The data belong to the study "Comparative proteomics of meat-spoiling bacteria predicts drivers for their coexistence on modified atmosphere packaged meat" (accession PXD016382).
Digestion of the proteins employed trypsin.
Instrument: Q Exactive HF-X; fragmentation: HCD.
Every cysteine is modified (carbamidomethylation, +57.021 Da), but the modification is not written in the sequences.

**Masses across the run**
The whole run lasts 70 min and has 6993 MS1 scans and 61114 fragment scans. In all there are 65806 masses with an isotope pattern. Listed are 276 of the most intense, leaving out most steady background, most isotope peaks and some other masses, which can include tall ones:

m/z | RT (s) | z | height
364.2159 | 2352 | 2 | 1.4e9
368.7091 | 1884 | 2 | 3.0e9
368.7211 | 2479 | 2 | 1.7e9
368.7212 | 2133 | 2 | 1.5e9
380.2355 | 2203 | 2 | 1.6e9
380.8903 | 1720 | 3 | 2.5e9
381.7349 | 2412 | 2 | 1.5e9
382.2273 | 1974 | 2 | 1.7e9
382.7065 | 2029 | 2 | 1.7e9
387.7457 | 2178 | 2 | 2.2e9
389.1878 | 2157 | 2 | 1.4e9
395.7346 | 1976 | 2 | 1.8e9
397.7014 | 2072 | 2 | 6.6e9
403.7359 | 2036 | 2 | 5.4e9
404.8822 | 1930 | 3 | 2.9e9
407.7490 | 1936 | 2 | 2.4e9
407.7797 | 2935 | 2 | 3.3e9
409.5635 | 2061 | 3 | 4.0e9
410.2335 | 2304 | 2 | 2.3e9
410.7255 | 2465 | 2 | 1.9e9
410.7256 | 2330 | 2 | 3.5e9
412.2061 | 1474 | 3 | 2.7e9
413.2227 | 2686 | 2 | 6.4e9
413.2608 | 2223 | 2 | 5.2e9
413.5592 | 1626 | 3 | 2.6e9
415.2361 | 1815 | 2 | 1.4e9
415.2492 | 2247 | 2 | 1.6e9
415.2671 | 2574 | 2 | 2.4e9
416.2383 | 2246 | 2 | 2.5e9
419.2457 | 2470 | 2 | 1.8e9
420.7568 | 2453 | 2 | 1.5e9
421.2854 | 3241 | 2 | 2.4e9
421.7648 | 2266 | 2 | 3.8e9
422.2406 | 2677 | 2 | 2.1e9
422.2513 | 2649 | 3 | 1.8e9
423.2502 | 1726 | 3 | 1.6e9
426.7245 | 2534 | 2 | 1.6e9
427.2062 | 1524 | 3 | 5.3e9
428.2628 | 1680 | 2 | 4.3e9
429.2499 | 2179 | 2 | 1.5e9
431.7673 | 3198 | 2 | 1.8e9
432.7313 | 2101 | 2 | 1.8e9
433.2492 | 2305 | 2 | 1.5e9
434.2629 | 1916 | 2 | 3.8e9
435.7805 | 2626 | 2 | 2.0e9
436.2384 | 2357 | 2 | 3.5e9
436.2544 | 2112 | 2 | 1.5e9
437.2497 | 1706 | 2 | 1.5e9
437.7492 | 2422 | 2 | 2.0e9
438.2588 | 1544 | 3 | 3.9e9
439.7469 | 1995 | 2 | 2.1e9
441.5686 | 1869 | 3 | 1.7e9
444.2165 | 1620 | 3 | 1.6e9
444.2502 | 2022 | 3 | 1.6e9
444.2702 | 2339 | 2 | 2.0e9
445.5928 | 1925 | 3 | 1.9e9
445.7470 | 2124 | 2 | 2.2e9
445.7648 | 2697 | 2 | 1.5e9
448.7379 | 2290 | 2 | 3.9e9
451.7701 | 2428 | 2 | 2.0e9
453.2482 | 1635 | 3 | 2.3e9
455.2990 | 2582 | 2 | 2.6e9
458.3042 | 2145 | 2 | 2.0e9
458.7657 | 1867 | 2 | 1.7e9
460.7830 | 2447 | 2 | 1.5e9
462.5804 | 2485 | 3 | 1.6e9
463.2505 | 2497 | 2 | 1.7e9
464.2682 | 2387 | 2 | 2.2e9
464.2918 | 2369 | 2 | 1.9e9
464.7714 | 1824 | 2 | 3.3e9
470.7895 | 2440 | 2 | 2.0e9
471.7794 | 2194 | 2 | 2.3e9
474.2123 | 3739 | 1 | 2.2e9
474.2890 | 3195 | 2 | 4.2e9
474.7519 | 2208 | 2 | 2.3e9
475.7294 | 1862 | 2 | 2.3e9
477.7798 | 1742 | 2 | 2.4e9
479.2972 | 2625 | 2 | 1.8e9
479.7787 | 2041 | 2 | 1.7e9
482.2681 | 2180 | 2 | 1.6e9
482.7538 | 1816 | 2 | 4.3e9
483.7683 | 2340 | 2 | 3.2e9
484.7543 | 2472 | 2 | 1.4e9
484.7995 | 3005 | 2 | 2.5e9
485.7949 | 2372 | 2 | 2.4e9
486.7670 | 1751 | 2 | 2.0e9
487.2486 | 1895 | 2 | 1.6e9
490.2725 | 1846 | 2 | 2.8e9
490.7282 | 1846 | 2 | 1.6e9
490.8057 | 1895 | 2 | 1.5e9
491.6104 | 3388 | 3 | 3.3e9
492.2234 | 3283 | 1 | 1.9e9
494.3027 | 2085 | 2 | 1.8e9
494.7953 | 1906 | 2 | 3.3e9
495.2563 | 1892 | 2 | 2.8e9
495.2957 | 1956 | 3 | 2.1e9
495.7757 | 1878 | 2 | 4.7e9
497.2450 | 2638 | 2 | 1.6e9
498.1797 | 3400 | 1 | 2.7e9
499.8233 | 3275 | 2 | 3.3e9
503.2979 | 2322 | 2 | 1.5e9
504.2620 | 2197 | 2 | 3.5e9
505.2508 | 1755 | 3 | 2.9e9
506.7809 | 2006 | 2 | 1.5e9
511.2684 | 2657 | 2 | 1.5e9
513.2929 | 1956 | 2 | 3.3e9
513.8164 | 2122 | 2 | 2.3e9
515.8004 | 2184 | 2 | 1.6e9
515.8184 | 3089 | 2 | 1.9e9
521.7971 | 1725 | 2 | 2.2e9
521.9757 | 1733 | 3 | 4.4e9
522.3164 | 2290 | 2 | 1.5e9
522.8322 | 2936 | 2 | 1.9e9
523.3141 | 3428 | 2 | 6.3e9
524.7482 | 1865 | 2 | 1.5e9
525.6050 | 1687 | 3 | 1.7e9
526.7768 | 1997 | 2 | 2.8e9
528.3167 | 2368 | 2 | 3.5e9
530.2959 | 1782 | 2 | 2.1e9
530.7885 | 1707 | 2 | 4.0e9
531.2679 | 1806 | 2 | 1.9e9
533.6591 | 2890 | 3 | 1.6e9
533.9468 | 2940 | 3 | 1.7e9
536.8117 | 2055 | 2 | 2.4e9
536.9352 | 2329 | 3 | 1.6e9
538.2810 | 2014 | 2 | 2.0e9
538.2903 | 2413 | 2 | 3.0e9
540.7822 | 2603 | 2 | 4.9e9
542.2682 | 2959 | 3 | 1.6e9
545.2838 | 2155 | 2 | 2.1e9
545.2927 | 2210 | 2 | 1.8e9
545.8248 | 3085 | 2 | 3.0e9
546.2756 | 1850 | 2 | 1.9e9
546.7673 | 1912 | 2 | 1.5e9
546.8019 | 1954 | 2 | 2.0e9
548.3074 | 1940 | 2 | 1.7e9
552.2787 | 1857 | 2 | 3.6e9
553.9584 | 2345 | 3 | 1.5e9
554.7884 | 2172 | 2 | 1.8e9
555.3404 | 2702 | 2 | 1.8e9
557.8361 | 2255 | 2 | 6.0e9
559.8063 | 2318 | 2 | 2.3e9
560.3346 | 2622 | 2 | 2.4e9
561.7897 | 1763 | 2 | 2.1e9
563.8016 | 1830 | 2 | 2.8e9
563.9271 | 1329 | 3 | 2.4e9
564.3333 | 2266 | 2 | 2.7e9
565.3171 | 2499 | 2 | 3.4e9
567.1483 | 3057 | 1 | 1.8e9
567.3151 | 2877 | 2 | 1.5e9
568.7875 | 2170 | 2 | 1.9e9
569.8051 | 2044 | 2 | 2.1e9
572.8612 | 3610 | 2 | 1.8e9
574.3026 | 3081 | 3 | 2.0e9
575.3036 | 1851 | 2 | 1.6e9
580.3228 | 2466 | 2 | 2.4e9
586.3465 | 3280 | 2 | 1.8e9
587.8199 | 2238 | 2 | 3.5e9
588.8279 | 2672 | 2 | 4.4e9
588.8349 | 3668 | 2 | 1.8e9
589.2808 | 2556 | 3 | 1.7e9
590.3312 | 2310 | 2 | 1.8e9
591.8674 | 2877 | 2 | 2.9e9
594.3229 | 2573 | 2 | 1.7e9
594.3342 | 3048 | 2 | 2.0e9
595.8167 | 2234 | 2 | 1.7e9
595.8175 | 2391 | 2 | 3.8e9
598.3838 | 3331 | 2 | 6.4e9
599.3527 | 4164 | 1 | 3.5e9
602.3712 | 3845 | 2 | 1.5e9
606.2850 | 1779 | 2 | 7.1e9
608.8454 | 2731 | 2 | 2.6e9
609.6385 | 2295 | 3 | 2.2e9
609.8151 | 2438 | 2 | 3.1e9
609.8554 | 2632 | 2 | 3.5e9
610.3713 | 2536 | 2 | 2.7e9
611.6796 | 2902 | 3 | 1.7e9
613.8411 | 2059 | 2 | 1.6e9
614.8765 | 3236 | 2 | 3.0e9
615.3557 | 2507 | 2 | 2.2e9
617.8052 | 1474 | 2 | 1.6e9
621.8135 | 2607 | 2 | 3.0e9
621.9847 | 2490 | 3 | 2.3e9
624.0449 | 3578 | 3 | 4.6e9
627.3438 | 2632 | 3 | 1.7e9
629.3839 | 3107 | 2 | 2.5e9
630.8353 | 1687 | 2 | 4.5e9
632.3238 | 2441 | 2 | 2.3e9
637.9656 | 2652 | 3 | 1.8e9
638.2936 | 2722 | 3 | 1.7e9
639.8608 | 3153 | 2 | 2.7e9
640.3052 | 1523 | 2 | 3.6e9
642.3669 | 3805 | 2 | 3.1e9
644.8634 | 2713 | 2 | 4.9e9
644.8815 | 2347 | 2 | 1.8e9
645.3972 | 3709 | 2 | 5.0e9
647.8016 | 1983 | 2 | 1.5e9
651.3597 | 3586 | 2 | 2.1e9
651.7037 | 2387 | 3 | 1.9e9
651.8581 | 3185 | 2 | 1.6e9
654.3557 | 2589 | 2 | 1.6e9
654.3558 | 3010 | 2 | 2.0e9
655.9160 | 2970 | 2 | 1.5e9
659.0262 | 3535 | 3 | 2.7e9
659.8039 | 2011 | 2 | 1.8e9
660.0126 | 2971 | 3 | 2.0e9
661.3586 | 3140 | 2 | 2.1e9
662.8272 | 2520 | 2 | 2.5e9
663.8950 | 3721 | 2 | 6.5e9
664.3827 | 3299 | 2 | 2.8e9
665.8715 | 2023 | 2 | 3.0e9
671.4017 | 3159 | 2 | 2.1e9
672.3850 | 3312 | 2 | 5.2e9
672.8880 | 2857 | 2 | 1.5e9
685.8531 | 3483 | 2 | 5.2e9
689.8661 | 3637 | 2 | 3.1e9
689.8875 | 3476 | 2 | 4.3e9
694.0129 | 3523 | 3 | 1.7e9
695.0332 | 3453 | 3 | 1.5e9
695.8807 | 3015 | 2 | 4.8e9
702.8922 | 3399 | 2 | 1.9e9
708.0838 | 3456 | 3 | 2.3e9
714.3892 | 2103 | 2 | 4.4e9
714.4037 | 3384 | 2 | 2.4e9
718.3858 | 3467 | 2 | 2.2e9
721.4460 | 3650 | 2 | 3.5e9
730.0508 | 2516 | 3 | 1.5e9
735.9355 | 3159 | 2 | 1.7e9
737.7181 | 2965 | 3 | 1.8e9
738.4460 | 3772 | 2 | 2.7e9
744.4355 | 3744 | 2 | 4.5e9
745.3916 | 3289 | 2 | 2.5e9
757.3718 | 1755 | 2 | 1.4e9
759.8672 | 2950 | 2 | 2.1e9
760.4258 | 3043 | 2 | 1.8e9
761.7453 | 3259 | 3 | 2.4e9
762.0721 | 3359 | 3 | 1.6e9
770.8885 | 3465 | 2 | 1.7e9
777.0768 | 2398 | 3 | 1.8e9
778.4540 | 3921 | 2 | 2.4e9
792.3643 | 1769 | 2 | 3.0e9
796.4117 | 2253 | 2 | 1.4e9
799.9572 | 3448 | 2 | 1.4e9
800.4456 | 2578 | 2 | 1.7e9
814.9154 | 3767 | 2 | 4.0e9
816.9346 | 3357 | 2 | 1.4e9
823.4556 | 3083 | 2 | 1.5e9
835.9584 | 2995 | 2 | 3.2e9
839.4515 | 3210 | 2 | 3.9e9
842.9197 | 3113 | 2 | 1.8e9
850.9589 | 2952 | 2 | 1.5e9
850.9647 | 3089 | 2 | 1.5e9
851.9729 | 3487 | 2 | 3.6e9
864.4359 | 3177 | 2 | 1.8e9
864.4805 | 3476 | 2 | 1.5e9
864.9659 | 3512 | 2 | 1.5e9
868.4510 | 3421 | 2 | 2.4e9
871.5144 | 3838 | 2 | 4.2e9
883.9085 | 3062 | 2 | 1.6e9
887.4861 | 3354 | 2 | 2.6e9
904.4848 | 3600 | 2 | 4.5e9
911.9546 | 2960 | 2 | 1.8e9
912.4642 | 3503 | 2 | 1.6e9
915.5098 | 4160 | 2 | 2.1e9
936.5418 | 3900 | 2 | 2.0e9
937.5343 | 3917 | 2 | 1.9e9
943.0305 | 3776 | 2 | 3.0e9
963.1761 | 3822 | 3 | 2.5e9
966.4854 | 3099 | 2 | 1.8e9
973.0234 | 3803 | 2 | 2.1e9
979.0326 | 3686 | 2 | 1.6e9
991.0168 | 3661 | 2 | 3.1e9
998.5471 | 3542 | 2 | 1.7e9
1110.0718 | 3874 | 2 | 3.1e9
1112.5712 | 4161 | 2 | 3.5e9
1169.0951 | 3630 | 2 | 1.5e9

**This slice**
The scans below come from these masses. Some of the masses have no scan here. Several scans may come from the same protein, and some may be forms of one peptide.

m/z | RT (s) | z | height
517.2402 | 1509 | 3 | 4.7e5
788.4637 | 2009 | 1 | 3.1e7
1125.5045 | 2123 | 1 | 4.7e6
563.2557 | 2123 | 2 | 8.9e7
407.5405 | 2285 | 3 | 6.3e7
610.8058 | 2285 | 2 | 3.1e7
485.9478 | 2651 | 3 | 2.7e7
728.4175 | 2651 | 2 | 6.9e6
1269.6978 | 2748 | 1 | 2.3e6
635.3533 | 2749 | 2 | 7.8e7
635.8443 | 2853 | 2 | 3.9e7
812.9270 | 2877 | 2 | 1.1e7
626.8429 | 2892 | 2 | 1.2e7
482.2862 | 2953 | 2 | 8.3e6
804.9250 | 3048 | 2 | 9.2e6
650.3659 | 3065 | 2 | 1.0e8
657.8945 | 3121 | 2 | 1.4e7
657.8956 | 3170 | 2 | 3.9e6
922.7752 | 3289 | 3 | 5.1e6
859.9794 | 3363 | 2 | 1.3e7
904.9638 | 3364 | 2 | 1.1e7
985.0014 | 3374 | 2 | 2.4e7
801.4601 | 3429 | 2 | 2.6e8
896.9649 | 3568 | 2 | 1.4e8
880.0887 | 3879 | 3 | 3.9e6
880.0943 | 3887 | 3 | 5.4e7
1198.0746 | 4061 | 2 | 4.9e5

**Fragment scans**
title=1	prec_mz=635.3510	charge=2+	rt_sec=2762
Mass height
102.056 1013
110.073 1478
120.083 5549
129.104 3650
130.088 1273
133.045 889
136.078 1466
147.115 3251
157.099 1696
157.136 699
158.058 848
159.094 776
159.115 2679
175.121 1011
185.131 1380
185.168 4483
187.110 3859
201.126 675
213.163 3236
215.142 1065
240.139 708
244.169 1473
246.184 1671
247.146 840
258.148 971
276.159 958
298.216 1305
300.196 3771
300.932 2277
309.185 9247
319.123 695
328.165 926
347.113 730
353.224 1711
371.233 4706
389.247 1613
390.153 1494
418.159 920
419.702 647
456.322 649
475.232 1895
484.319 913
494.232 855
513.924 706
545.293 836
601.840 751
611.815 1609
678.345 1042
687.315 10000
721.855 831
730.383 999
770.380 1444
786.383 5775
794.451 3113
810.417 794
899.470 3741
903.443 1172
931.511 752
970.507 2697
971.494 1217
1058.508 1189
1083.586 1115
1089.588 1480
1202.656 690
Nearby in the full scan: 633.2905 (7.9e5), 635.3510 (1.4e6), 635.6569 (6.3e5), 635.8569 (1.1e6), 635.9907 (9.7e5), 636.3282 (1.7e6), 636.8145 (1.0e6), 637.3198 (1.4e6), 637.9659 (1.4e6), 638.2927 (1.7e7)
Call: SVLAIVPDNGER (99%)
Protein: Cysteine synthase (cysK, A0A7Z8CYT5)
Ion assignments: 175.121 [y1] | 475.232 [y4] | 687.315 [y6] | 786.383 [y7] | 899.470 [y8] | 970.507 [y9] | 1083.586 [y10] | 187.110 [b2] | 300.196 [b3] | 371.233 [b4] | 484.319 [b5] | 353.224 [b4-H2O] | 159.115 [a2] | 456.322 [a5] | 298.216 [int LAI] | 102.056 [E immonium]

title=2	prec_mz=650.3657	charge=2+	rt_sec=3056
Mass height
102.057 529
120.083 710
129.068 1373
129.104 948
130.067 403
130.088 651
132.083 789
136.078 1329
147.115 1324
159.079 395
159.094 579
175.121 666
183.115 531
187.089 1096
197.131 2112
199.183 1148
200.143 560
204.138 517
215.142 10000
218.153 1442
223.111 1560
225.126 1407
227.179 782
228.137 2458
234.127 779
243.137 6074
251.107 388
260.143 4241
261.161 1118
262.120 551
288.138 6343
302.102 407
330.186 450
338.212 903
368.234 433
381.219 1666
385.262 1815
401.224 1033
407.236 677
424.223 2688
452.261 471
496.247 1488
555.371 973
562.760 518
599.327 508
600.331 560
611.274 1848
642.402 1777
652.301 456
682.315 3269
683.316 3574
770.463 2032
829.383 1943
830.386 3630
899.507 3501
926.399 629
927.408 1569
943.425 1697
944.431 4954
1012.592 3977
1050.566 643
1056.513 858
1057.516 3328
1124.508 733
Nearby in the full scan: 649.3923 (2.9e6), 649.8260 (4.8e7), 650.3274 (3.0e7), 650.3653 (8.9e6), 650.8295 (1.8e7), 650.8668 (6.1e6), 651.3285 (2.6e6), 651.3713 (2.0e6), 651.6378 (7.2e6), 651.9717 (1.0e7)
Call: TWIEQSGLPIR (99%)
Protein: Arsenate reductase family protein (MX635_10100, A0AAW8REY2)
Ion assignments: 175.121 [y1] | 385.262 [y3] | 555.371 [y5] | 642.402 [y6] | 770.463 [y7] | 899.507 [y8] | 1012.592 [y9] | 288.138 [b2] | 401.224 [b3] | 368.234 [y3-NH3] | 260.143 [a2] | 102.057 [E immonium] | 159.094 [W immonium]
Looks chimeric with: ELLNFADDYAK (2+, m/z 649.83): 147.115 [y1] | 218.153 [y2] | 243.137 [b2] | 381.219 [y3] | 496.247 [y4] | 611.274 [y5] | 682.315 [y6] | 829.383 [y7] | 943.425 [y8] | 1056.513 [y9]

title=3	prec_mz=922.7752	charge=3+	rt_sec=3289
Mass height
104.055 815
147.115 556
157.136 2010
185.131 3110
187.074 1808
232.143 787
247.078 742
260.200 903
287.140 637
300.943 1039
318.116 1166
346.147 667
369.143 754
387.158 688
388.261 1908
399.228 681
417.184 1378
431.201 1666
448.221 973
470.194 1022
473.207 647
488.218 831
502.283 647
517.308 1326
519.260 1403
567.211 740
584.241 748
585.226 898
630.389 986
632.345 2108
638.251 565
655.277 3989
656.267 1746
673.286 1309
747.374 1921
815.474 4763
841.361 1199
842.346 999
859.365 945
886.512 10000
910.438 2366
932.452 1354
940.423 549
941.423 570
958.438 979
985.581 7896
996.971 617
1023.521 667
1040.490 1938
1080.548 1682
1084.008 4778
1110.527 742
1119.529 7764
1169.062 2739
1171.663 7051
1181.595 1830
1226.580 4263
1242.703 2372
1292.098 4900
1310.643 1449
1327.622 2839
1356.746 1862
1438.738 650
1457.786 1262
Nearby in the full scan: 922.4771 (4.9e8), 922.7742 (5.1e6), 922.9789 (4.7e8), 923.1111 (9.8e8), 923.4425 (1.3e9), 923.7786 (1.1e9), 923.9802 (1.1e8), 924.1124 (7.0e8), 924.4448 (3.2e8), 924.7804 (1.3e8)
Call: unassigned

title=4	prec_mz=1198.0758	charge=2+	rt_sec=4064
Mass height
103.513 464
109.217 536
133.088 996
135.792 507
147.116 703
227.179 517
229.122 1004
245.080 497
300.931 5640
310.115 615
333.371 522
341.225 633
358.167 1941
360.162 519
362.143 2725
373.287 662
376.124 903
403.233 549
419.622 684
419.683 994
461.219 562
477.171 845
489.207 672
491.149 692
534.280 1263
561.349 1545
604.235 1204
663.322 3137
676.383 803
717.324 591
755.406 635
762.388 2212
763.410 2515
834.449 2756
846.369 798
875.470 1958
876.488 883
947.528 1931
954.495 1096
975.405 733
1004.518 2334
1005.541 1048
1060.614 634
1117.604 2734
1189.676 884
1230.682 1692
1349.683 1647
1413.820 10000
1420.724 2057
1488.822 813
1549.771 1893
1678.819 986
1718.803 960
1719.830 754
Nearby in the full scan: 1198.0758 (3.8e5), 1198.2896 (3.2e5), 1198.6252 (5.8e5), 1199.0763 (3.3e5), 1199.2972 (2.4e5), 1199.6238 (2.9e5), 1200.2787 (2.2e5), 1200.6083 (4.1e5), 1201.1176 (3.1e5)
Call: LDEMDLEEACELLASDGMLIK (99%)
Protein: Arsenate reductase family protein (MX635_10100, A0AAW8REY2)
Ion assignments: 147.116 [y1] | 373.287 [y3] | 561.349 [y5] | 676.383 [y6] | 763.410 [y7] | 834.449 [y8] | 947.528 [y9] | 1060.614 [y10] | 1189.676 [y11] | 1349.683 [y12] | 1420.724 [y13] | 1549.771 [y14] | 1678.819 [y15] | 229.122 [b2] | 358.167 [b3] | 489.207 [b4] | 604.235 [b5] | 717.324 [b6] | 846.369 [b7] | 975.405 [b8] | 360.162 [int MDL] | 376.124 [int DEM] | 491.149 [int DEMD]

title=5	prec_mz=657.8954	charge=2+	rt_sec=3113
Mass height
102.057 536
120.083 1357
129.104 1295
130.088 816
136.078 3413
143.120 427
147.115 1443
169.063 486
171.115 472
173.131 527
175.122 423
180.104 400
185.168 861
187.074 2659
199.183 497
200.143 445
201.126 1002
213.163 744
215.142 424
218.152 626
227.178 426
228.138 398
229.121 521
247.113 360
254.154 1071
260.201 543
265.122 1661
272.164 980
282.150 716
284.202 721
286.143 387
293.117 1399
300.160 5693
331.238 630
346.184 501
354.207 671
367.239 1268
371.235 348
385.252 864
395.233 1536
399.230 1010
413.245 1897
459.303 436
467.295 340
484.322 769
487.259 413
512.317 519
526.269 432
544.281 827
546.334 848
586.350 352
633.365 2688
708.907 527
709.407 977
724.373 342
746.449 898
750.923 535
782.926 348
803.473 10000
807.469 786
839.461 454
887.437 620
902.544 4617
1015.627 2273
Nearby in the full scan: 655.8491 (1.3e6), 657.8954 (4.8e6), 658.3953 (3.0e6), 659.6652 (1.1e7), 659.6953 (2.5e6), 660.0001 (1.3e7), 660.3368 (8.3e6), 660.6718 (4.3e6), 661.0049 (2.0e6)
Call: EGILVGISSGAAIK (99%)
Protein: Cysteine synthase (cysK, A0A7Z8CYT5)
Ion assignments: 147.115 [y1] | 260.201 [y2] | 331.238 [y3] | 459.303 [y5] | 546.334 [y6] | 633.365 [y7] | 746.449 [y8] | 803.473 [y9] | 902.544 [y10] | 1015.627 [y11] | 187.074 [b2] | 300.160 [b3] | 413.245 [b4] | 512.317 [b5] | 129.104 [y1-H2O] | 130.088 [y1-NH3] | 385.252 [y4-NH3] | 169.063 [b2-H2O] | 282.150 [b3-H2O] | 395.233 [b4-H2O] | 102.057 [a1] | 272.164 [a3] | 484.322 [a5] | 143.120 [int GI-CO] | 171.115 [int GI] | 173.131 [int IS-CO] | 185.168 [int LV-CO] | 199.183 [int IL-CO] | 201.126 [int IS] | 213.163 [int LV] | 227.178 [int IL] | 284.202 [int GIL]

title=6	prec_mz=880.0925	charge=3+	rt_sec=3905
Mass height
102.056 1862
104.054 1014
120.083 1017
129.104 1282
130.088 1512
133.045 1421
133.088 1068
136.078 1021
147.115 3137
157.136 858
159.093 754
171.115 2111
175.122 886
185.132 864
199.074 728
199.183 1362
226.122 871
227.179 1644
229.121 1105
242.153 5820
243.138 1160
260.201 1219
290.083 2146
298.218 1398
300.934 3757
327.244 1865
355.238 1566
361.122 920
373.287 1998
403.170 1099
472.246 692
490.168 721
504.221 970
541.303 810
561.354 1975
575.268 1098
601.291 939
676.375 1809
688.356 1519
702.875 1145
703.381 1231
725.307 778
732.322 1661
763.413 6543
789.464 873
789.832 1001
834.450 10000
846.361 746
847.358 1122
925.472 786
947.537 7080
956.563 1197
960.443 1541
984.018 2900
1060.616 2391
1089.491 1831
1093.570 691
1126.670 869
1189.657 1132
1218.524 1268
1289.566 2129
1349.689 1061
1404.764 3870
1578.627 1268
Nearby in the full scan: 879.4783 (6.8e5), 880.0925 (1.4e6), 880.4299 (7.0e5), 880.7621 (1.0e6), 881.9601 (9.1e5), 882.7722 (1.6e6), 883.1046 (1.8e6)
Compared with scan 4, the neutral mass is about 243.12 Da heavier. Recurring here: scan 4's y5, y6, y7, y8, y9, y10, y11 and y12. Moved by the same mass: scan 4's b2 to 472.246 (b4 here), b3 to 601.291 (b5 here), b4 to 732.322 (b6 here), b5 to 847.358 (b7 here), b6 to 960.443 (b8 here).
Call: DKLDEMDLEEACELLASDGMLIK (99%)
Protein: Arsenate reductase family protein (MX635_10100, A0AAW8REY2)
Ion assignments: 147.115 [y1] | 260.201 [y2] | 373.287 [y3] | 561.354 [y5] | 676.375 [y6] | 763.413 [y7] | 834.450 [y8] | 947.537 [y9] | 1060.616 [y10] | 1189.657 [y11] | 1349.689 [y12] | 472.246 [b4] | 601.291 [b5] | 732.322 [b6] | 847.358 [b7] | 960.443 [b8] | 1089.491 [b9] | 1218.524 [b10] | 1289.566 [b11] | 725.307 [b12(2+)] | 1578.627 [b13] | 789.832 [b13(2+)] | 846.361 [b14(2+)] | 129.104 [y1-H2O] | 130.088 [y1-NH3] | 226.122 [b2-H2O] | 157.136 [int LA-CO] | 185.132 [int LA] | 199.183 [int LL-CO] | 227.179 [int LL] | 229.121 [int LD] | 243.138 [int LE] | 290.083 [int CE] | 298.218 [int LLA] | 361.122 [int EAC] | 403.170 [int CEL] | 490.168 [int EEAC] | 102.056 [E immonium] | 104.054 [M immonium] | 133.045 [C(cam) immonium]

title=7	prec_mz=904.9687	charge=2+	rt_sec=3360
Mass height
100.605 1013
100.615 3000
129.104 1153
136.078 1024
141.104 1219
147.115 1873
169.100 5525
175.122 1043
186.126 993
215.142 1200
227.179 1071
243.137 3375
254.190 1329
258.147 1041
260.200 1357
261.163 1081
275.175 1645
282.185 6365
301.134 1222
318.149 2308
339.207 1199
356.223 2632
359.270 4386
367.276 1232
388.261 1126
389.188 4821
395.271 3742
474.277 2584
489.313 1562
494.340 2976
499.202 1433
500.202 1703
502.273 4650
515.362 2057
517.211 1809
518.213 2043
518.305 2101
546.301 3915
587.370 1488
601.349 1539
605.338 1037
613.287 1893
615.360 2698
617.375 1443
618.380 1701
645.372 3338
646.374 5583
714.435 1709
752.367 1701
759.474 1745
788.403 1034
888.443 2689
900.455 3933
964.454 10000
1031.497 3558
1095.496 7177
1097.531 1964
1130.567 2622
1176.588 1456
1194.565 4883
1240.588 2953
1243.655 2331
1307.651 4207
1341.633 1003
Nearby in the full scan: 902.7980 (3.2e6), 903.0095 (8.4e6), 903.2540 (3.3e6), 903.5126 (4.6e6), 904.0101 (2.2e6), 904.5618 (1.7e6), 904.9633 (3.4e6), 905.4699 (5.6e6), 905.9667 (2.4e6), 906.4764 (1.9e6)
Call: GYPAILVMPDTM[Oxidation]SIER (90%)
Protein: Cysteine synthase (cysK, A0A7Z8CYT5)
Ion assignments: 175.122 [y1] | 752.367 [y6] | 964.454 [y8] | 1095.496 [y9] | 1194.565 [y10] | 1307.651 [y11] | 318.149 [b3] | 389.188 [b4] | 502.273 [b5] | 615.360 [b6] | 714.435 [b7] | 900.455 [y8-CH4SO] | 1031.497 [y9-CH4SO] | 1130.567 [y10-CH4SO] | 1243.655 [y11-CH4SO] | 474.277 [a5] | 282.185 [int PAI] | 395.271 [int PAIL] | 494.340 [int PAILV] | 136.078 [Y immonium]

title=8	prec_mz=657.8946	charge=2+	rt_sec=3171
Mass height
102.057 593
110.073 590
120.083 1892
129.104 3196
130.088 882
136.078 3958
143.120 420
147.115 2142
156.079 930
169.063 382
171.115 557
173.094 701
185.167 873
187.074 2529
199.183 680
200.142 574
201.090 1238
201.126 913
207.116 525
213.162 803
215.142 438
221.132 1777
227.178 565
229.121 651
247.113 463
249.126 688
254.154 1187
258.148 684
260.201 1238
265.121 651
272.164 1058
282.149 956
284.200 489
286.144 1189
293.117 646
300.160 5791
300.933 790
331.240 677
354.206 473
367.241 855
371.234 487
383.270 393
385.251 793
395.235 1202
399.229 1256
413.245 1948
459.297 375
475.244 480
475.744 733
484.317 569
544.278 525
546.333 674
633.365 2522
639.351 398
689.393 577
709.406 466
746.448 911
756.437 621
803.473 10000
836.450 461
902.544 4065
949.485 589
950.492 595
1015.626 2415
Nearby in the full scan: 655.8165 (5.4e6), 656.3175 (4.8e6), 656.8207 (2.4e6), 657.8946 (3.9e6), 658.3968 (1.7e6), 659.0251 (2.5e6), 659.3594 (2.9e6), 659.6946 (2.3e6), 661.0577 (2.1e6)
Same precursor as scan 5. Shared peaks include that scan's y3, y5, y6, y7, y8, y9, y10 and y11.
Call: EGILVGISSGAAIK (99%)
Protein: Cysteine synthase (cysK, A0A7Z8CYT5)
Ion assignments: 147.115 [y1] | 260.201 [y2] | 331.240 [y3] | 459.297 [y5] | 546.333 [y6] | 633.365 [y7] | 746.448 [y8] | 803.473 [y9] | 902.544 [y10] | 1015.626 [y11] | 187.074 [b2] | 300.160 [b3] | 413.245 [b4] | 129.104 [y1-H2O] | 130.088 [y1-NH3] | 385.251 [y4-NH3] | 169.063 [b2-H2O] | 282.149 [b3-H2O] | 395.235 [b4-H2O] | 102.057 [a1] | 272.164 [a3] | 143.120 [int GI-CO] | 171.115 [int GI] | 185.167 [int LV-CO] | 199.183 [int IL-CO] | 201.126 [int IS] | 213.162 [int LV] | 227.178 [int IL] | 258.148 [int GIS] | 284.200 [int GIL] | 383.270 [int GILV]

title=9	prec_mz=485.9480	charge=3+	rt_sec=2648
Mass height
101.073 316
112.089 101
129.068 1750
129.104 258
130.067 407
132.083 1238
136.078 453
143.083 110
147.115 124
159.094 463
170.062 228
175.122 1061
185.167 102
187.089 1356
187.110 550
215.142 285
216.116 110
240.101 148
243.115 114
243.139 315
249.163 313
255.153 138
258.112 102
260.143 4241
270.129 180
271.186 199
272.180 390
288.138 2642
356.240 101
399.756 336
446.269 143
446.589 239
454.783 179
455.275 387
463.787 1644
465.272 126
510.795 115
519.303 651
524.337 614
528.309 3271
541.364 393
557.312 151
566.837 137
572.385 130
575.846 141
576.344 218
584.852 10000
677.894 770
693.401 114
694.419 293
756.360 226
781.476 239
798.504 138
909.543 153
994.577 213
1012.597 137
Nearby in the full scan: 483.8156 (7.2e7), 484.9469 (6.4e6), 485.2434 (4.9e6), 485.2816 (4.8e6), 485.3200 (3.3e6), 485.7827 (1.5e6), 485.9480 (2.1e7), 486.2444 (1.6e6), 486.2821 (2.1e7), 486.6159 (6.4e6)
Compared with scan 2, this peptide measures about 156.11 Da heavier. Shared peaks include that scan's b2 and y1. Shifted by that mass: that scan's y3 to 541.364 (y4 here), y6 to 798.504 (y7 here).
Call: TWIEQSGLPIRR (99%)
Protein: Arsenate reductase family protein (MX635_10100, A0AAW8REY2)
Ion assignments: 175.122 [y1] | 541.364 [y4] | 271.186 [y4(2+)] | 356.240 [y6(2+)] | 798.504 [y7] | 399.756 [y7(2+)] | 463.787 [y8(2+)] | 528.309 [y9(2+)] | 584.852 [y10(2+)] | 677.894 [y11(2+)] | 288.138 [b2] | 524.337 [y4-NH3] | 781.476 [y7-NH3] | 909.543 [y8-NH3] | 454.783 [y8-H2O(2+)] | 455.275 [y8-NH3(2+)] | 519.303 [y9-H2O(2+)] | 575.846 [y10-H2O(2+)] | 576.344 [y10-NH3(2+)] | 270.129 [b2-H2O] | 260.143 [a2] | 215.142 [int IE-CO] | 240.101 [int EQ-H2O] | 243.139 [int IE] | 258.112 [int EQ] | 101.073 [Q immonium] | 112.089 [R-NH3 immonium] | 159.094 [W immonium]

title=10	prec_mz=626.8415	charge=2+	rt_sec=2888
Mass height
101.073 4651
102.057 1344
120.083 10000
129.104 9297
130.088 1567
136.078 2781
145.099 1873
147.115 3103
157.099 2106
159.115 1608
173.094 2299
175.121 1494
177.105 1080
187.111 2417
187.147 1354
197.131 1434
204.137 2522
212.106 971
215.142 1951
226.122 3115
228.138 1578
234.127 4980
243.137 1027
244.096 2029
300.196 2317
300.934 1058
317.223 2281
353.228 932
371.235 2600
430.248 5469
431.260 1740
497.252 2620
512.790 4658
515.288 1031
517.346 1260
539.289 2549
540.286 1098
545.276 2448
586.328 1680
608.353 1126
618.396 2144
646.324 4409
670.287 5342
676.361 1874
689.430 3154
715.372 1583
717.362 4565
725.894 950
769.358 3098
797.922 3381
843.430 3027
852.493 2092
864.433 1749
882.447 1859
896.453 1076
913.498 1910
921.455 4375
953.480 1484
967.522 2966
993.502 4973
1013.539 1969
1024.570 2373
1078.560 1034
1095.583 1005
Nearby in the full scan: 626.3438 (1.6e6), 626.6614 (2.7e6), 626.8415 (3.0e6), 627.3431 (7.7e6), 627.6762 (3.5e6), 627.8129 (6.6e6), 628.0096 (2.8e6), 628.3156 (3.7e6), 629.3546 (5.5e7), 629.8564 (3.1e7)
Call: GVQDYATSLGLK selected as M+1 (90%)
Ion assignments: 147.115 [y1] | 317.223 [y3] | 517.346 [y5] | 618.396 [y6] | 689.430 [y7] | 852.493 [y8] | 967.522 [y9] | 1095.583 [y10] | 157.099 [b2] | 130.088 [y1-NH3] | 300.196 [y3-NH3] | 1078.560 [y10-NH3] | 539.289 [y10-H2O(2+)] | 129.104 [a2] | 371.235 [int SLGL] | 101.073 [Q immonium] | 136.078 [Y immonium]

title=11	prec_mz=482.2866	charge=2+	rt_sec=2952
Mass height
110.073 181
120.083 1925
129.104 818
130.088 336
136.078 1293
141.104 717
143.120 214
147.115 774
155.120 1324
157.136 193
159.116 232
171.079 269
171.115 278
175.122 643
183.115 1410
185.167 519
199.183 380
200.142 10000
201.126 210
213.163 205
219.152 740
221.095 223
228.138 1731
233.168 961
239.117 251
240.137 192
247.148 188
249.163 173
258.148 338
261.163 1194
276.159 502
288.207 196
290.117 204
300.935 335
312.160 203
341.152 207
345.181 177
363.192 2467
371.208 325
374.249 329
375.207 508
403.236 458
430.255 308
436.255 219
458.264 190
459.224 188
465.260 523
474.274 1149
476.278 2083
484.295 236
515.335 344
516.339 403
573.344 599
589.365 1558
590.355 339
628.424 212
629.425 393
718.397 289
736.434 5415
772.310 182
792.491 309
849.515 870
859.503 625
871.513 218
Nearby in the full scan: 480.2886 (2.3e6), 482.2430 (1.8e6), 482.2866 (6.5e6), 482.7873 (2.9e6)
Call: NIFIISEK (99%)
Protein: YitT family protein (CKN69_11390, A0A2R8A130)
Ion assignments: 147.115 [y1] | 276.159 [y2] | 363.192 [y3] | 476.278 [y4] | 589.365 [y5] | 736.434 [y6] | 849.515 [y7] | 228.138 [b2] | 375.207 [b3] | 129.104 [y1-H2O] | 130.088 [y1-NH3] | 258.148 [y2-H2O] | 345.181 [y3-H2O] | 458.264 [y4-H2O] | 200.142 [a2] | 183.115 [int IS-H2O] | 201.126 [int IS] | 233.168 [int IF-CO] | 261.163 [int IF] | 374.249 [int IFI] | 120.083 [F immonium]

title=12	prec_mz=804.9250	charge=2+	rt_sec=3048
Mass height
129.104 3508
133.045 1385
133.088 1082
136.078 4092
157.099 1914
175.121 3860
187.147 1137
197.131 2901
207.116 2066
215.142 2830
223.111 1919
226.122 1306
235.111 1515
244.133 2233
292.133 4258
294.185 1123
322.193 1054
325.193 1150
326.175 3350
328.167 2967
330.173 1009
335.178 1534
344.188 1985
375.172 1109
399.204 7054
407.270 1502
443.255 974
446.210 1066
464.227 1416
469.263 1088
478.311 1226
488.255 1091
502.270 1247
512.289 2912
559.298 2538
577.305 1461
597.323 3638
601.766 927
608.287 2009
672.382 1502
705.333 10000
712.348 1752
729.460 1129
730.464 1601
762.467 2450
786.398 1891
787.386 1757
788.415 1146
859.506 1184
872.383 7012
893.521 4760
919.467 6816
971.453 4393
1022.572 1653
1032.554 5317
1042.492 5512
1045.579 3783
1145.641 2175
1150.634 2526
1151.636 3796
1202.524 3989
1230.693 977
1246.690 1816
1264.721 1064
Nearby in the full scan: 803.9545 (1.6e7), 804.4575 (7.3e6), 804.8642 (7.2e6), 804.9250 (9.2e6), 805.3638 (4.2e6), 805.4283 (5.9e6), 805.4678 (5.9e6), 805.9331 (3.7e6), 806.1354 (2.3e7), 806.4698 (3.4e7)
Call: AYGATLILTPGSEGMK (98%)
Protein: Cysteine synthase (cysK, A0A7Z8CYT5)
Ion assignments: 335.178 [y3] | 705.333 [y7] | 919.467 [y9] | 1032.554 [y10] | 1246.690 [y12] | 235.111 [b2] | 292.133 [b3] | 577.305 [b6] | 1145.641 [b12] | 129.104 [y1-H2O] | 446.210 [b5-H2O] | 559.298 [b6-H2O] | 672.382 [b7-H2O] | 207.116 [a2] | 136.078 [Y immonium]

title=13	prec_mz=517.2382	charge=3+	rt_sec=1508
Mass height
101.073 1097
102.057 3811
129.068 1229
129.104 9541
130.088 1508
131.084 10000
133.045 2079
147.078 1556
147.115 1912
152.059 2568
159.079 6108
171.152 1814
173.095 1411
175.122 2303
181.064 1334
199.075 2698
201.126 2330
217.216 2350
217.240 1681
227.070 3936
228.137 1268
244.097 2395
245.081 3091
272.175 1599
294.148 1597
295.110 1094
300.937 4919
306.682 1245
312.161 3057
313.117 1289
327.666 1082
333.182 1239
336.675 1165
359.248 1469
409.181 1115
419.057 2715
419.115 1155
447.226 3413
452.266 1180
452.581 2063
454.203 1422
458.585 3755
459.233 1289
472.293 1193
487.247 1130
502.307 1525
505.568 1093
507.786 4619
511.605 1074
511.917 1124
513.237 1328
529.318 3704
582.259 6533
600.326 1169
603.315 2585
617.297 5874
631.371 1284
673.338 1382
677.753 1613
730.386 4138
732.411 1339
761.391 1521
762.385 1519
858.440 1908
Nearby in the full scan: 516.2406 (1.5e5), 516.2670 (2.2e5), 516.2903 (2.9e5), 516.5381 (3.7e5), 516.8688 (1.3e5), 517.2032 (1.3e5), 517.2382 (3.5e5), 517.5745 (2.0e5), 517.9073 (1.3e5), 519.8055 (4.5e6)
Call: none found

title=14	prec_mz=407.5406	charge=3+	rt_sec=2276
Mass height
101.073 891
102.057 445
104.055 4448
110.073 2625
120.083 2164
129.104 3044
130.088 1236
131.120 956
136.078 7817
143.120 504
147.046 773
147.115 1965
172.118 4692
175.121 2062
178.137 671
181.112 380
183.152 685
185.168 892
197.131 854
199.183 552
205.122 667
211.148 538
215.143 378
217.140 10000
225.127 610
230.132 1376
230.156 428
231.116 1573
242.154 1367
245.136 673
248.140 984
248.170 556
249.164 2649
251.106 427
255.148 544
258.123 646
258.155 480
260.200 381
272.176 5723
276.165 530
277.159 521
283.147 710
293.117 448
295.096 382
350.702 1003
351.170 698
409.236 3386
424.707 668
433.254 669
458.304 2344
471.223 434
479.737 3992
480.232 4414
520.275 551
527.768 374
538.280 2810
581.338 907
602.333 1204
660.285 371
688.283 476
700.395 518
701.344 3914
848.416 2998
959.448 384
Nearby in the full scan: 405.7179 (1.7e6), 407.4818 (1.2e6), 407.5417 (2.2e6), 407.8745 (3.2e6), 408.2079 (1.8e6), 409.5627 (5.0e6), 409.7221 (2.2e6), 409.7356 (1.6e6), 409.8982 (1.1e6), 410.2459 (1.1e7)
Call: MIQFYEHPR (99%)
Protein: Arsenate reductase family protein (MX635_10100, A0AAW8REY2)
Ion assignments: 175.121 [y1] | 272.176 [y2] | 409.236 [y3] | 205.122 [y3(2+)] | 538.280 [y4] | 701.344 [y5] | 848.416 [y6] | 424.707 [y6(2+)] | 245.136 [b2] | 255.148 [y2-NH3] | 959.448 [y7-NH3] | 479.737 [y7-H2O(2+)] | 480.232 [y7-NH3(2+)] | 217.140 [a2] | 242.154 [int IQ] | 293.117 [int YE] | 101.073 [Q immonium] | 102.057 [E immonium] | 104.055 [M immonium] | 110.073 [H immonium] | 120.083 [F immonium] | 136.078 [Y immonium]

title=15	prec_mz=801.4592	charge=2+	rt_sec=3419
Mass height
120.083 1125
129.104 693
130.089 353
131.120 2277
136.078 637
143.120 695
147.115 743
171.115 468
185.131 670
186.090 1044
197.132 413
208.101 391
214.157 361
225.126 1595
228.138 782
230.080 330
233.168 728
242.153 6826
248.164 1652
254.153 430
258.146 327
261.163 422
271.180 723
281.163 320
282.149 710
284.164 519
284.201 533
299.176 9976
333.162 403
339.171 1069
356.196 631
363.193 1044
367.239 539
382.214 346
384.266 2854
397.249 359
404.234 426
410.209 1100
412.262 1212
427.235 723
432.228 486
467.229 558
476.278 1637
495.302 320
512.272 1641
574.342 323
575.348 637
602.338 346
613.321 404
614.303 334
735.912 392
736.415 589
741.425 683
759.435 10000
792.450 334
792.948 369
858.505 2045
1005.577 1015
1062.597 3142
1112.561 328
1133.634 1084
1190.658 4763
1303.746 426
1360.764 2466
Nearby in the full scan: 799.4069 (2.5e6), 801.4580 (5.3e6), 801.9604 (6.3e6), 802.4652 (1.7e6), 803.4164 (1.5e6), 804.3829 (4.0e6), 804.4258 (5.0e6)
Call: IQGIGAGFVPSVLDTK (99%)
Protein: Cysteine synthase (cysK, A0A7Z8CYT5)
Ion assignments: 147.115 [y1] | 248.164 [y2] | 363.193 [y3] | 476.278 [y4] | 575.348 [y5] | 759.435 [y7] | 858.505 [y8] | 1005.577 [y9] | 1062.597 [y10] | 1133.634 [y11] | 1190.658 [y12] | 1303.746 [y13] | 1360.764 [y14] | 242.153 [b2] | 299.176 [b3] | 412.262 [b4] | 129.104 [y1-H2O] | 130.089 [y1-NH3] | 741.425 [y7-H2O] | 735.912 [y15-H2O(2+)] | 225.126 [b2-NH3] | 281.163 [b3-H2O] | 282.149 [b3-NH3] | 214.157 [a2] | 271.180 [a3] | 384.266 [a4] | 792.450 [prec-H2O(2+)] | 792.948 [prec-NH3(2+)] | 143.120 [int GI-CO] | 171.115 [int GI] | 186.090 [int QG] | 197.132 [int VP] | 228.138 [int GIG] | 284.164 [int VPS] | 333.162 [int GAGF] | 356.196 [int QGIG] | 397.249 [int PSVL] | 120.083 [F immonium] | 736.415 [y15-H2O(2+) 13C]

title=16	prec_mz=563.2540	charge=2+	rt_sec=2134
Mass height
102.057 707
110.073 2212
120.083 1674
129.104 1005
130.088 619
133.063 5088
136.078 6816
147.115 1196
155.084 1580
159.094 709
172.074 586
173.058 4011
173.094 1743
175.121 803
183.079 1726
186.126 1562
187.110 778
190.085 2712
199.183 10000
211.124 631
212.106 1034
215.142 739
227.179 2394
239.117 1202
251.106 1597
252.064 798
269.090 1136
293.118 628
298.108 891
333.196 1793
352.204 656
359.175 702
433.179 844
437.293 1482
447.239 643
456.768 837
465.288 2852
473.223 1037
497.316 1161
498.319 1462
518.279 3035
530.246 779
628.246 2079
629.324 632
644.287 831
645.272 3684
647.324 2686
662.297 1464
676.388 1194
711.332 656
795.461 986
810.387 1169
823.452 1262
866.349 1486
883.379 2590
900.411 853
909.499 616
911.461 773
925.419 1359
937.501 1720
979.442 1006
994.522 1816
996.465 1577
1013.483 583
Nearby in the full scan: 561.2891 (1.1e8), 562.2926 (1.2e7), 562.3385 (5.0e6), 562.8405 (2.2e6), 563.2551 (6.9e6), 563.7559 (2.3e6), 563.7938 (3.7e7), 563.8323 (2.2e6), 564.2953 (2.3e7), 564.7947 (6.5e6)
Call: EADYEANWK (99%)
Protein: Arsenate reductase family protein (MX635_10100, A0AAW8REY2)
Ion assignments: 147.115 [y1] | 333.196 [y2] | 447.239 [y3] | 518.279 [y4] | 647.324 [y5] | 810.387 [y6] | 925.419 [y7] | 996.465 [y8] | 129.104 [y1-H2O] | 130.088 [y1-NH3] | 183.079 [b2-H2O] | 298.108 [b3-H2O] | 102.057 [a1] | 173.094 [a2] | 136.078 [Y immonium] | 159.094 [W immonium]

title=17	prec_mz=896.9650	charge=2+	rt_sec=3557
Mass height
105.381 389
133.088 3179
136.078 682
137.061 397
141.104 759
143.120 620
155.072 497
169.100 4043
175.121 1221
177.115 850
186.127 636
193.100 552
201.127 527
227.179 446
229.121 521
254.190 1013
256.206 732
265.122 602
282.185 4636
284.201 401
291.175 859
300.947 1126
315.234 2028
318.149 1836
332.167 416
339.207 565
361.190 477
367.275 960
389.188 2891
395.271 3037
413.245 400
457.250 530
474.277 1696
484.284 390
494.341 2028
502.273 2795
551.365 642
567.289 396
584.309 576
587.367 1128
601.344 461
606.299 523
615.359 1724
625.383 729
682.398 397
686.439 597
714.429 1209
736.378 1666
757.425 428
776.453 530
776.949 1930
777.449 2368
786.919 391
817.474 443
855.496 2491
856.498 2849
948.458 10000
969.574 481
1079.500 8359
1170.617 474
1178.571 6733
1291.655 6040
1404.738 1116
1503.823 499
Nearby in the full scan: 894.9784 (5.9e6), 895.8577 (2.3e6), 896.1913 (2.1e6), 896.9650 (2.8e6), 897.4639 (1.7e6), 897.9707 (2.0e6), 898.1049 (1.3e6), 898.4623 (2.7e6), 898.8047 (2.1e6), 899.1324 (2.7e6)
Compared with scan 7, the neutral mass is about 16.01 Da lighter. The peaks in common include that scan's b3, b4, b5, b6, b7 and y1. Moved by the same mass: that scan's y6 to 736.378, y8 to 948.458, y9 to 1079.500, y10 to 1178.571, y11 to 1291.655.
Call: GYPAILVMPDTMSIER (99%)
Protein: Cysteine synthase (cysK, A0A7Z8CYT5)
Ion assignments: 175.121 [y1] | 736.378 [y6] | 948.458 [y8] | 1079.500 [y9] | 1178.571 [y10] | 1291.655 [y11] | 1404.738 [y12] | 786.919 [y14(2+)] | 318.149 [b3] | 389.188 [b4] | 502.273 [b5] | 615.359 [b6] | 714.429 [b7] | 193.100 [a2] | 361.190 [a4] | 474.277 [a5] | 587.367 [a6] | 141.104 [int PA-CO] | 169.100 [int PA] | 201.127 [int SI] | 227.179 [int IL] | 282.185 [int PAI] | 332.167 [int YPA] | 395.271 [int PAIL] | 494.341 [int PAILV] | 625.383 [int PAILVM] | 136.078 [Y immonium]

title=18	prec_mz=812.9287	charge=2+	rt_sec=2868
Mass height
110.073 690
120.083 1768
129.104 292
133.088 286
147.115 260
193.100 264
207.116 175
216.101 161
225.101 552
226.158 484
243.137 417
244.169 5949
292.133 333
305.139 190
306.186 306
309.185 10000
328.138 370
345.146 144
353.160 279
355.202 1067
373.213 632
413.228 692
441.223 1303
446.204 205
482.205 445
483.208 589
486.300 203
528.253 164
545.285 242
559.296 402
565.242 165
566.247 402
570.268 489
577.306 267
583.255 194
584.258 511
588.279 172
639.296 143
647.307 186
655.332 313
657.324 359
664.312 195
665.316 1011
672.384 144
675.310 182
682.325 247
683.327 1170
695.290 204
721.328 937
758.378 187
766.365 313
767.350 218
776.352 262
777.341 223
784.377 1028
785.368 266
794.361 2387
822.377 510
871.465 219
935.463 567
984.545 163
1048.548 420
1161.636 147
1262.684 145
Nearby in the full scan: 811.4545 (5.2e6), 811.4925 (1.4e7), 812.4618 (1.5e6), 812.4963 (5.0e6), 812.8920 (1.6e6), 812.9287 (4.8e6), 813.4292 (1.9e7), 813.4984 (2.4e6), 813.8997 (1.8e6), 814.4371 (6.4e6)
Relative to scan 12, the neutral mass is about 16.01 Da heavier. The peaks in common include that scan's b3 and b6. Moved by the same mass: scan 12's y7 to 721.328, y9 to 935.463, y10 to 1048.548, y12 to 1262.684.
Call: AYGATLILTPGSEGM[Oxidation]K (90%)
Protein: Cysteine synthase (cysK, A0A7Z8CYT5)
Ion assignments: 147.115 [y1] | 721.328 [y7] | 822.377 [y8] | 935.463 [y9] | 1048.548 [y10] | 1161.636 [y11] | 1262.684 [y12] | 292.133 [b3] | 577.306 [b6] | 129.104 [y1-H2O] | 758.378 [y8-CH4SO] | 871.465 [y9-CH4SO] | 984.545 [y10-CH4SO] | 559.296 [b6-H2O] | 672.384 [b7-H2O] | 207.116 [a2]

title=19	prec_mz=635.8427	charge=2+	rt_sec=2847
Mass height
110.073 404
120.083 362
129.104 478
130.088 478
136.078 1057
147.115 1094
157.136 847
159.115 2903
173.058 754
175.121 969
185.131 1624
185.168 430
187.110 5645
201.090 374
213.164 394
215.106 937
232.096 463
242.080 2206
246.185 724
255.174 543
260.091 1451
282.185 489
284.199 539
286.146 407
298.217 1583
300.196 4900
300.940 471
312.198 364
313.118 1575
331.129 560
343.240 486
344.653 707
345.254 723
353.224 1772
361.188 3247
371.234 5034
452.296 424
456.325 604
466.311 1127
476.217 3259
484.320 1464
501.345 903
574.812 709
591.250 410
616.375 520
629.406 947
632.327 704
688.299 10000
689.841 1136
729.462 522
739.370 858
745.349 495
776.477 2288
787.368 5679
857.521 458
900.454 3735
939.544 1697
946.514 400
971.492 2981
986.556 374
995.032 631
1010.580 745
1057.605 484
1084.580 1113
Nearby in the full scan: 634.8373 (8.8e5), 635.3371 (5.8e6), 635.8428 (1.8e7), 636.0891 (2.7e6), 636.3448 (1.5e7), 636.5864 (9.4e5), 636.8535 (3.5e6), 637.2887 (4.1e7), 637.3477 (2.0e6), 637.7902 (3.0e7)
Against scan 1, the neutral mass is about 0.98 Da heavier. The peaks in common include that scan's b2, b3, b4, b5 and y1. Shifted by that mass: that scan's y4 to 476.217, y6 to 688.299, y7 to 787.368, y8 to 900.454, y9 to 971.492.
Call: SVLAIVPDN[Deamidated]GER (99%)
Protein: Cysteine synthase (cysK, A0A7Z8CYT5)
Ion assignments: 175.121 [y1] | 361.188 [y3] | 476.217 [y4] | 591.250 [y5] | 688.299 [y6] | 344.653 [y6(2+)] | 787.368 [y7] | 900.454 [y8] | 971.492 [y9] | 1084.580 [y10] | 187.110 [b2] | 300.196 [b3] | 371.234 [b4] | 484.320 [b5] | 282.185 [b3-H2O] | 353.224 [b4-H2O] | 466.311 [b5-H2O] | 159.115 [a2] | 343.240 [a4] | 456.325 [a5] | 157.136 [int LA-CO] | 173.058 [int N[Deamidated]G] | 185.131 [int LA] | 185.168 [int VL-CO] | 213.164 [int VL] | 284.199 [int VLA] | 298.217 [int LAI]

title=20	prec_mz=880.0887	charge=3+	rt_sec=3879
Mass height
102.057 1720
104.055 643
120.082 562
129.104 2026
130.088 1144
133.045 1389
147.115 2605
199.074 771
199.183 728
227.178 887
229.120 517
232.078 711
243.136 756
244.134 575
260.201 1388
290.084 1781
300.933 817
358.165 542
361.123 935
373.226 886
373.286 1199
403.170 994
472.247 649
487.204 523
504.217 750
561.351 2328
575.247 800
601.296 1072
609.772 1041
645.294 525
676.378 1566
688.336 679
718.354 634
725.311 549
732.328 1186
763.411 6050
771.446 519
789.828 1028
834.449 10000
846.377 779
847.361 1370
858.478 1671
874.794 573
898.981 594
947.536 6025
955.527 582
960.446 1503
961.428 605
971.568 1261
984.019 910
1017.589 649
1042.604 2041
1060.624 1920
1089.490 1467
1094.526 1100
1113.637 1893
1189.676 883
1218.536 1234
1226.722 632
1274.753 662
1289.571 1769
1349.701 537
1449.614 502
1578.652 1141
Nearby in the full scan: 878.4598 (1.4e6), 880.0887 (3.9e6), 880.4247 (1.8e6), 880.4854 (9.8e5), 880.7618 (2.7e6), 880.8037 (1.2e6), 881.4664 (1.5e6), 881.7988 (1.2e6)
The same precursor as scan 6 and at about the same time. Shared peaks include scan 6's y5, y6, y7, y8, y9, y10, y11 and y12.
Call: DKLDEMDLEEACELLASDGMLIK (90%)
Protein: Arsenate reductase family protein (MX635_10100, A0AAW8REY2)
Ion assignments: 147.115 [y1] | 260.201 [y2] | 373.286 [y3] | 561.351 [y5] | 676.378 [y6] | 763.411 [y7] | 834.449 [y8] | 947.536 [y9] | 1060.624 [y10] | 1189.676 [y11] | 1349.701 [y12] | 244.134 [b2] | 472.247 [b4] | 601.296 [b5] | 732.328 [b6] | 847.361 [b7] | 960.446 [b8] | 1089.490 [b9] | 1218.536 [b10] | 609.772 [b10(2+)] | 1289.571 [b11] | 645.294 [b11(2+)] | 1449.614 [b12] | 725.311 [b12(2+)] | 1578.652 [b13] | 789.828 [b13(2+)] | 846.377 [b14(2+)] | 129.104 [y1-H2O] | 130.088 [y1-NH3] | 1042.604 [y10-H2O] | 199.183 [int LL-CO] | 227.178 [int LL] | 229.120 [int LD] | 232.078 [int AC] | 243.136 [int LE] | 290.084 [int CE] | 358.165 [int LDE] | 361.123 [int EAC] | 403.170 [int CEL] | 102.057 [E immonium] | 104.055 [M immonium] | 133.045 [C(cam) immonium]

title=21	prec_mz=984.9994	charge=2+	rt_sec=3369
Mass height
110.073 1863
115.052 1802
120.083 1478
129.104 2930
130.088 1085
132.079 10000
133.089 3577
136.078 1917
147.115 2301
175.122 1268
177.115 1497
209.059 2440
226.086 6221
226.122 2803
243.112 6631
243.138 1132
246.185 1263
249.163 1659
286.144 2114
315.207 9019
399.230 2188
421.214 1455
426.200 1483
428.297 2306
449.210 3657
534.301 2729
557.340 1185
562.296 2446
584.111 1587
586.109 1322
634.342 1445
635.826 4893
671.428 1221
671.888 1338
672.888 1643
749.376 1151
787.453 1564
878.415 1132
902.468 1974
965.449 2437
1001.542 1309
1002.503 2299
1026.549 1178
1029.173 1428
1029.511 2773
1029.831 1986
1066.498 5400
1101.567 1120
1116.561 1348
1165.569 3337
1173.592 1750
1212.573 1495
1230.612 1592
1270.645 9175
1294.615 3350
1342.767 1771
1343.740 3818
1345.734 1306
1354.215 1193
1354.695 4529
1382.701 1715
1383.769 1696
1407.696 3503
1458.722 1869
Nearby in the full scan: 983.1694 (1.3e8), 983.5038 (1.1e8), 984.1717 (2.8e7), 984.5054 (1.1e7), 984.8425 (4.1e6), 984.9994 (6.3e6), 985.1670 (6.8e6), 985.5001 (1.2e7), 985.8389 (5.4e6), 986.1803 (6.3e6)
Call: IYDGILEVTSEDALGM[Oxidation]AR (99%)
Protein: Cysteine synthase (cysK, A0A7Z8CYT5)
Ion assignments: 175.122 [y1] | 634.342 [y6] | 749.376 [y7] | 878.415 [y8] | 965.449 [y9] | 1066.498 [y10] | 1165.569 [y11] | 1294.615 [y12] | 1407.696 [y13] | 449.210 [b4] | 562.296 [b5] | 1002.503 [y10-CH4SO] | 1101.567 [y11-CH4SO] | 1230.612 [y12-CH4SO] | 249.163 [a2] | 421.214 [a4] | 534.301 [a5] | 286.144 [int DGI] | 399.230 [int DGIL] | 136.078 [Y immonium]

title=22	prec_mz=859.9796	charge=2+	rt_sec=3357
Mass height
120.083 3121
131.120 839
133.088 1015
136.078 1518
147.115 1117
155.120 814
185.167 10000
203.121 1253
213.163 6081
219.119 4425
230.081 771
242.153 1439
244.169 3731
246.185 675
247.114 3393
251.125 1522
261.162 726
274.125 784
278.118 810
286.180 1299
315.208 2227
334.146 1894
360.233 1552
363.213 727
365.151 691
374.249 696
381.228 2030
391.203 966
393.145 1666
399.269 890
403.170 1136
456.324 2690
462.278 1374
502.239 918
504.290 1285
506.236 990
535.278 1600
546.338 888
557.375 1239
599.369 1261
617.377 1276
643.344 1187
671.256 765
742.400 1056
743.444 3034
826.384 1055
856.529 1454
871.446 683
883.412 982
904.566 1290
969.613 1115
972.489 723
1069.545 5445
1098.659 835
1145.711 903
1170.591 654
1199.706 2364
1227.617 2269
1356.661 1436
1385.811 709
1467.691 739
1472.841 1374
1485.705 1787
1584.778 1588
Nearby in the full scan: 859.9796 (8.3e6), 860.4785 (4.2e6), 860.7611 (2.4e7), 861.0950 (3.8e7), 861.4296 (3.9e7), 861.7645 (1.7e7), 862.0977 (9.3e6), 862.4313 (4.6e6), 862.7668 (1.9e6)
Call: M[Oxidation]VSSVTELIGETPIVK (99%)
Protein: Cysteine synthase (cysK, A0A7Z8CYT5)
Ion assignments: 147.115 [y1] | 246.185 [y2] | 456.324 [y4] | 557.375 [y5] | 743.444 [y7] | 856.529 [y8] | 969.613 [y9] | 1098.659 [y10] | 1199.706 [y11] | 1385.811 [y13] | 1472.841 [y14] | 247.114 [b2] | 334.146 [b3] | 403.170 [b4-H2O] | 502.239 [b5-H2O] | 219.119 [a2]

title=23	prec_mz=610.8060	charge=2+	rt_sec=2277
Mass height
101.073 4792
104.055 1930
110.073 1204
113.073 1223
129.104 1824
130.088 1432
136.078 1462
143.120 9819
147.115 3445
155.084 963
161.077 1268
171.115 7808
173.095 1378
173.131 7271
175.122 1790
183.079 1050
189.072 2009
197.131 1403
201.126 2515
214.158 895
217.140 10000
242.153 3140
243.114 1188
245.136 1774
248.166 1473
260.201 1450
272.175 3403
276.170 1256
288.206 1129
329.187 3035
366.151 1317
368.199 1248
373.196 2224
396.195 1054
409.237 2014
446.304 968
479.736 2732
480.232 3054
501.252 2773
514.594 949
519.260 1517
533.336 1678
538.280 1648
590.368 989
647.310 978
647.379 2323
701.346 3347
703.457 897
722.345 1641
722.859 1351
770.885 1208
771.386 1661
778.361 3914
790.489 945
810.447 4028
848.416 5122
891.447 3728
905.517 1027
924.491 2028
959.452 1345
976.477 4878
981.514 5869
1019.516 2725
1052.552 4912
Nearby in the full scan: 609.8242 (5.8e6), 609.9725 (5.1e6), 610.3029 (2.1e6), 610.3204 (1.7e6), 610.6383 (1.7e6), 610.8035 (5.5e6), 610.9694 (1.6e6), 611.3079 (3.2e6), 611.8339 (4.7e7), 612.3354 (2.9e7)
The same neutral mass as scan 14, at another charge and at about the same time. Shared peaks include that scan's b2, y1, y2, y3, y4, y5 and y6.
Call: MIQFYEHPR (99%)
Protein: Arsenate reductase family protein (MX635_10100, A0AAW8REY2)
Ion assignments: 175.122 [y1] | 272.175 [y2] | 409.237 [y3] | 538.280 [y4] | 701.346 [y5] | 848.416 [y6] | 976.477 [y7] | 245.136 [b2] | 373.196 [b3] | 959.452 [y7-NH3] | 479.736 [y7-H2O(2+)] | 480.232 [y7-NH3(2+)] | 217.140 [a2] | 101.073 [Q immonium] | 104.055 [M immonium] | 110.073 [H immonium] | 136.078 [Y immonium]

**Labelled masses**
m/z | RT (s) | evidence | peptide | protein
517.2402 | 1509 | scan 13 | unknown | -
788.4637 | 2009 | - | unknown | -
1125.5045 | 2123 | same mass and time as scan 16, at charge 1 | EADYEANWK | Arsenate reductase family protein (A0AAW8REY2)
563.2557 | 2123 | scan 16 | EADYEANWK | Arsenate reductase family protein (A0AAW8REY2)
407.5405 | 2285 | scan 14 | MIQFYEHPR | Arsenate reductase family protein (A0AAW8REY2)
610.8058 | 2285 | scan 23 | MIQFYEHPR | Arsenate reductase family protein (A0AAW8REY2)
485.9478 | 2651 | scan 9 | TWIEQSGLPIRR | Arsenate reductase family protein (A0AAW8REY2)
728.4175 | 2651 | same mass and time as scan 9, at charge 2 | TWIEQSGLPIRR | Arsenate reductase family protein (A0AAW8REY2)
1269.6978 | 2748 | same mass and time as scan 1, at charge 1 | SVLAIVPDNGER | cysK
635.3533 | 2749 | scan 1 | SVLAIVPDNGER | cysK
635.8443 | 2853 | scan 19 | SVLAIVPDN[Deamidated]GER | cysK
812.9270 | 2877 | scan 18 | AYGATLILTPGSEGM[Oxidation]K | cysK
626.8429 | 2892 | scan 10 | GVQDYATSLGLK selected as M+1 | -
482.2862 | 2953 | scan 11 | NIFIISEK | YitT family protein (A0A2R8A130)
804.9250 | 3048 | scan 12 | AYGATLILTPGSEGMK | cysK
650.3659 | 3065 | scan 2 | TWIEQSGLPIR | Arsenate reductase family protein (A0AAW8REY2)
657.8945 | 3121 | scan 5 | EGILVGISSGAAIK | cysK
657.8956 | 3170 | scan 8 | EGILVGISSGAAIK | cysK
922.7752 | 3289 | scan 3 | unknown | -
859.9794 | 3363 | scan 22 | M[Oxidation]VSSVTELIGETPIVK | cysK
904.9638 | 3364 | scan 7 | GYPAILVMPDTM[Oxidation]SIER | cysK
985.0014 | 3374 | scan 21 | IYDGILEVTSEDALGM[Oxidation]AR | cysK
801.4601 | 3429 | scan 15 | IQGIGAGFVPSVLDTK | cysK
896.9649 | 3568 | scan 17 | GYPAILVMPDTMSIER | cysK
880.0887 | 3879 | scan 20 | DKLDEMDLEEACELLASDGMLIK | Arsenate reductase family protein (A0AAW8REY2)
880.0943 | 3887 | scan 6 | DKLDEMDLEEACELLASDGMLIK | Arsenate reductase family protein (A0AAW8REY2)
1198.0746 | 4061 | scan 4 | LDEMDLEEACELLASDGMLIK | Arsenate reductase family protein (A0AAW8REY2)

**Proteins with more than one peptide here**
- Scans 1, 5, 7, 8, 12, 15, 17, 18, 19, 21 and 22: 7 peptides of Cysteine synthase (cysK, A0A7Z8CYT5). These scans cover residues 4-19, 88-103, 109-124, 221-254, 260-273 and 287-298 of its 311 residues.
- Scans 2, 4, 6, 9, 14, 16, 20 and 23: 6 peptides of Arsenate reductase family protein (MX635_10100, A0AAW8REY2). These scans cover residues 1-9, 44-55, 71-93 and 109-117 of its 117 residues.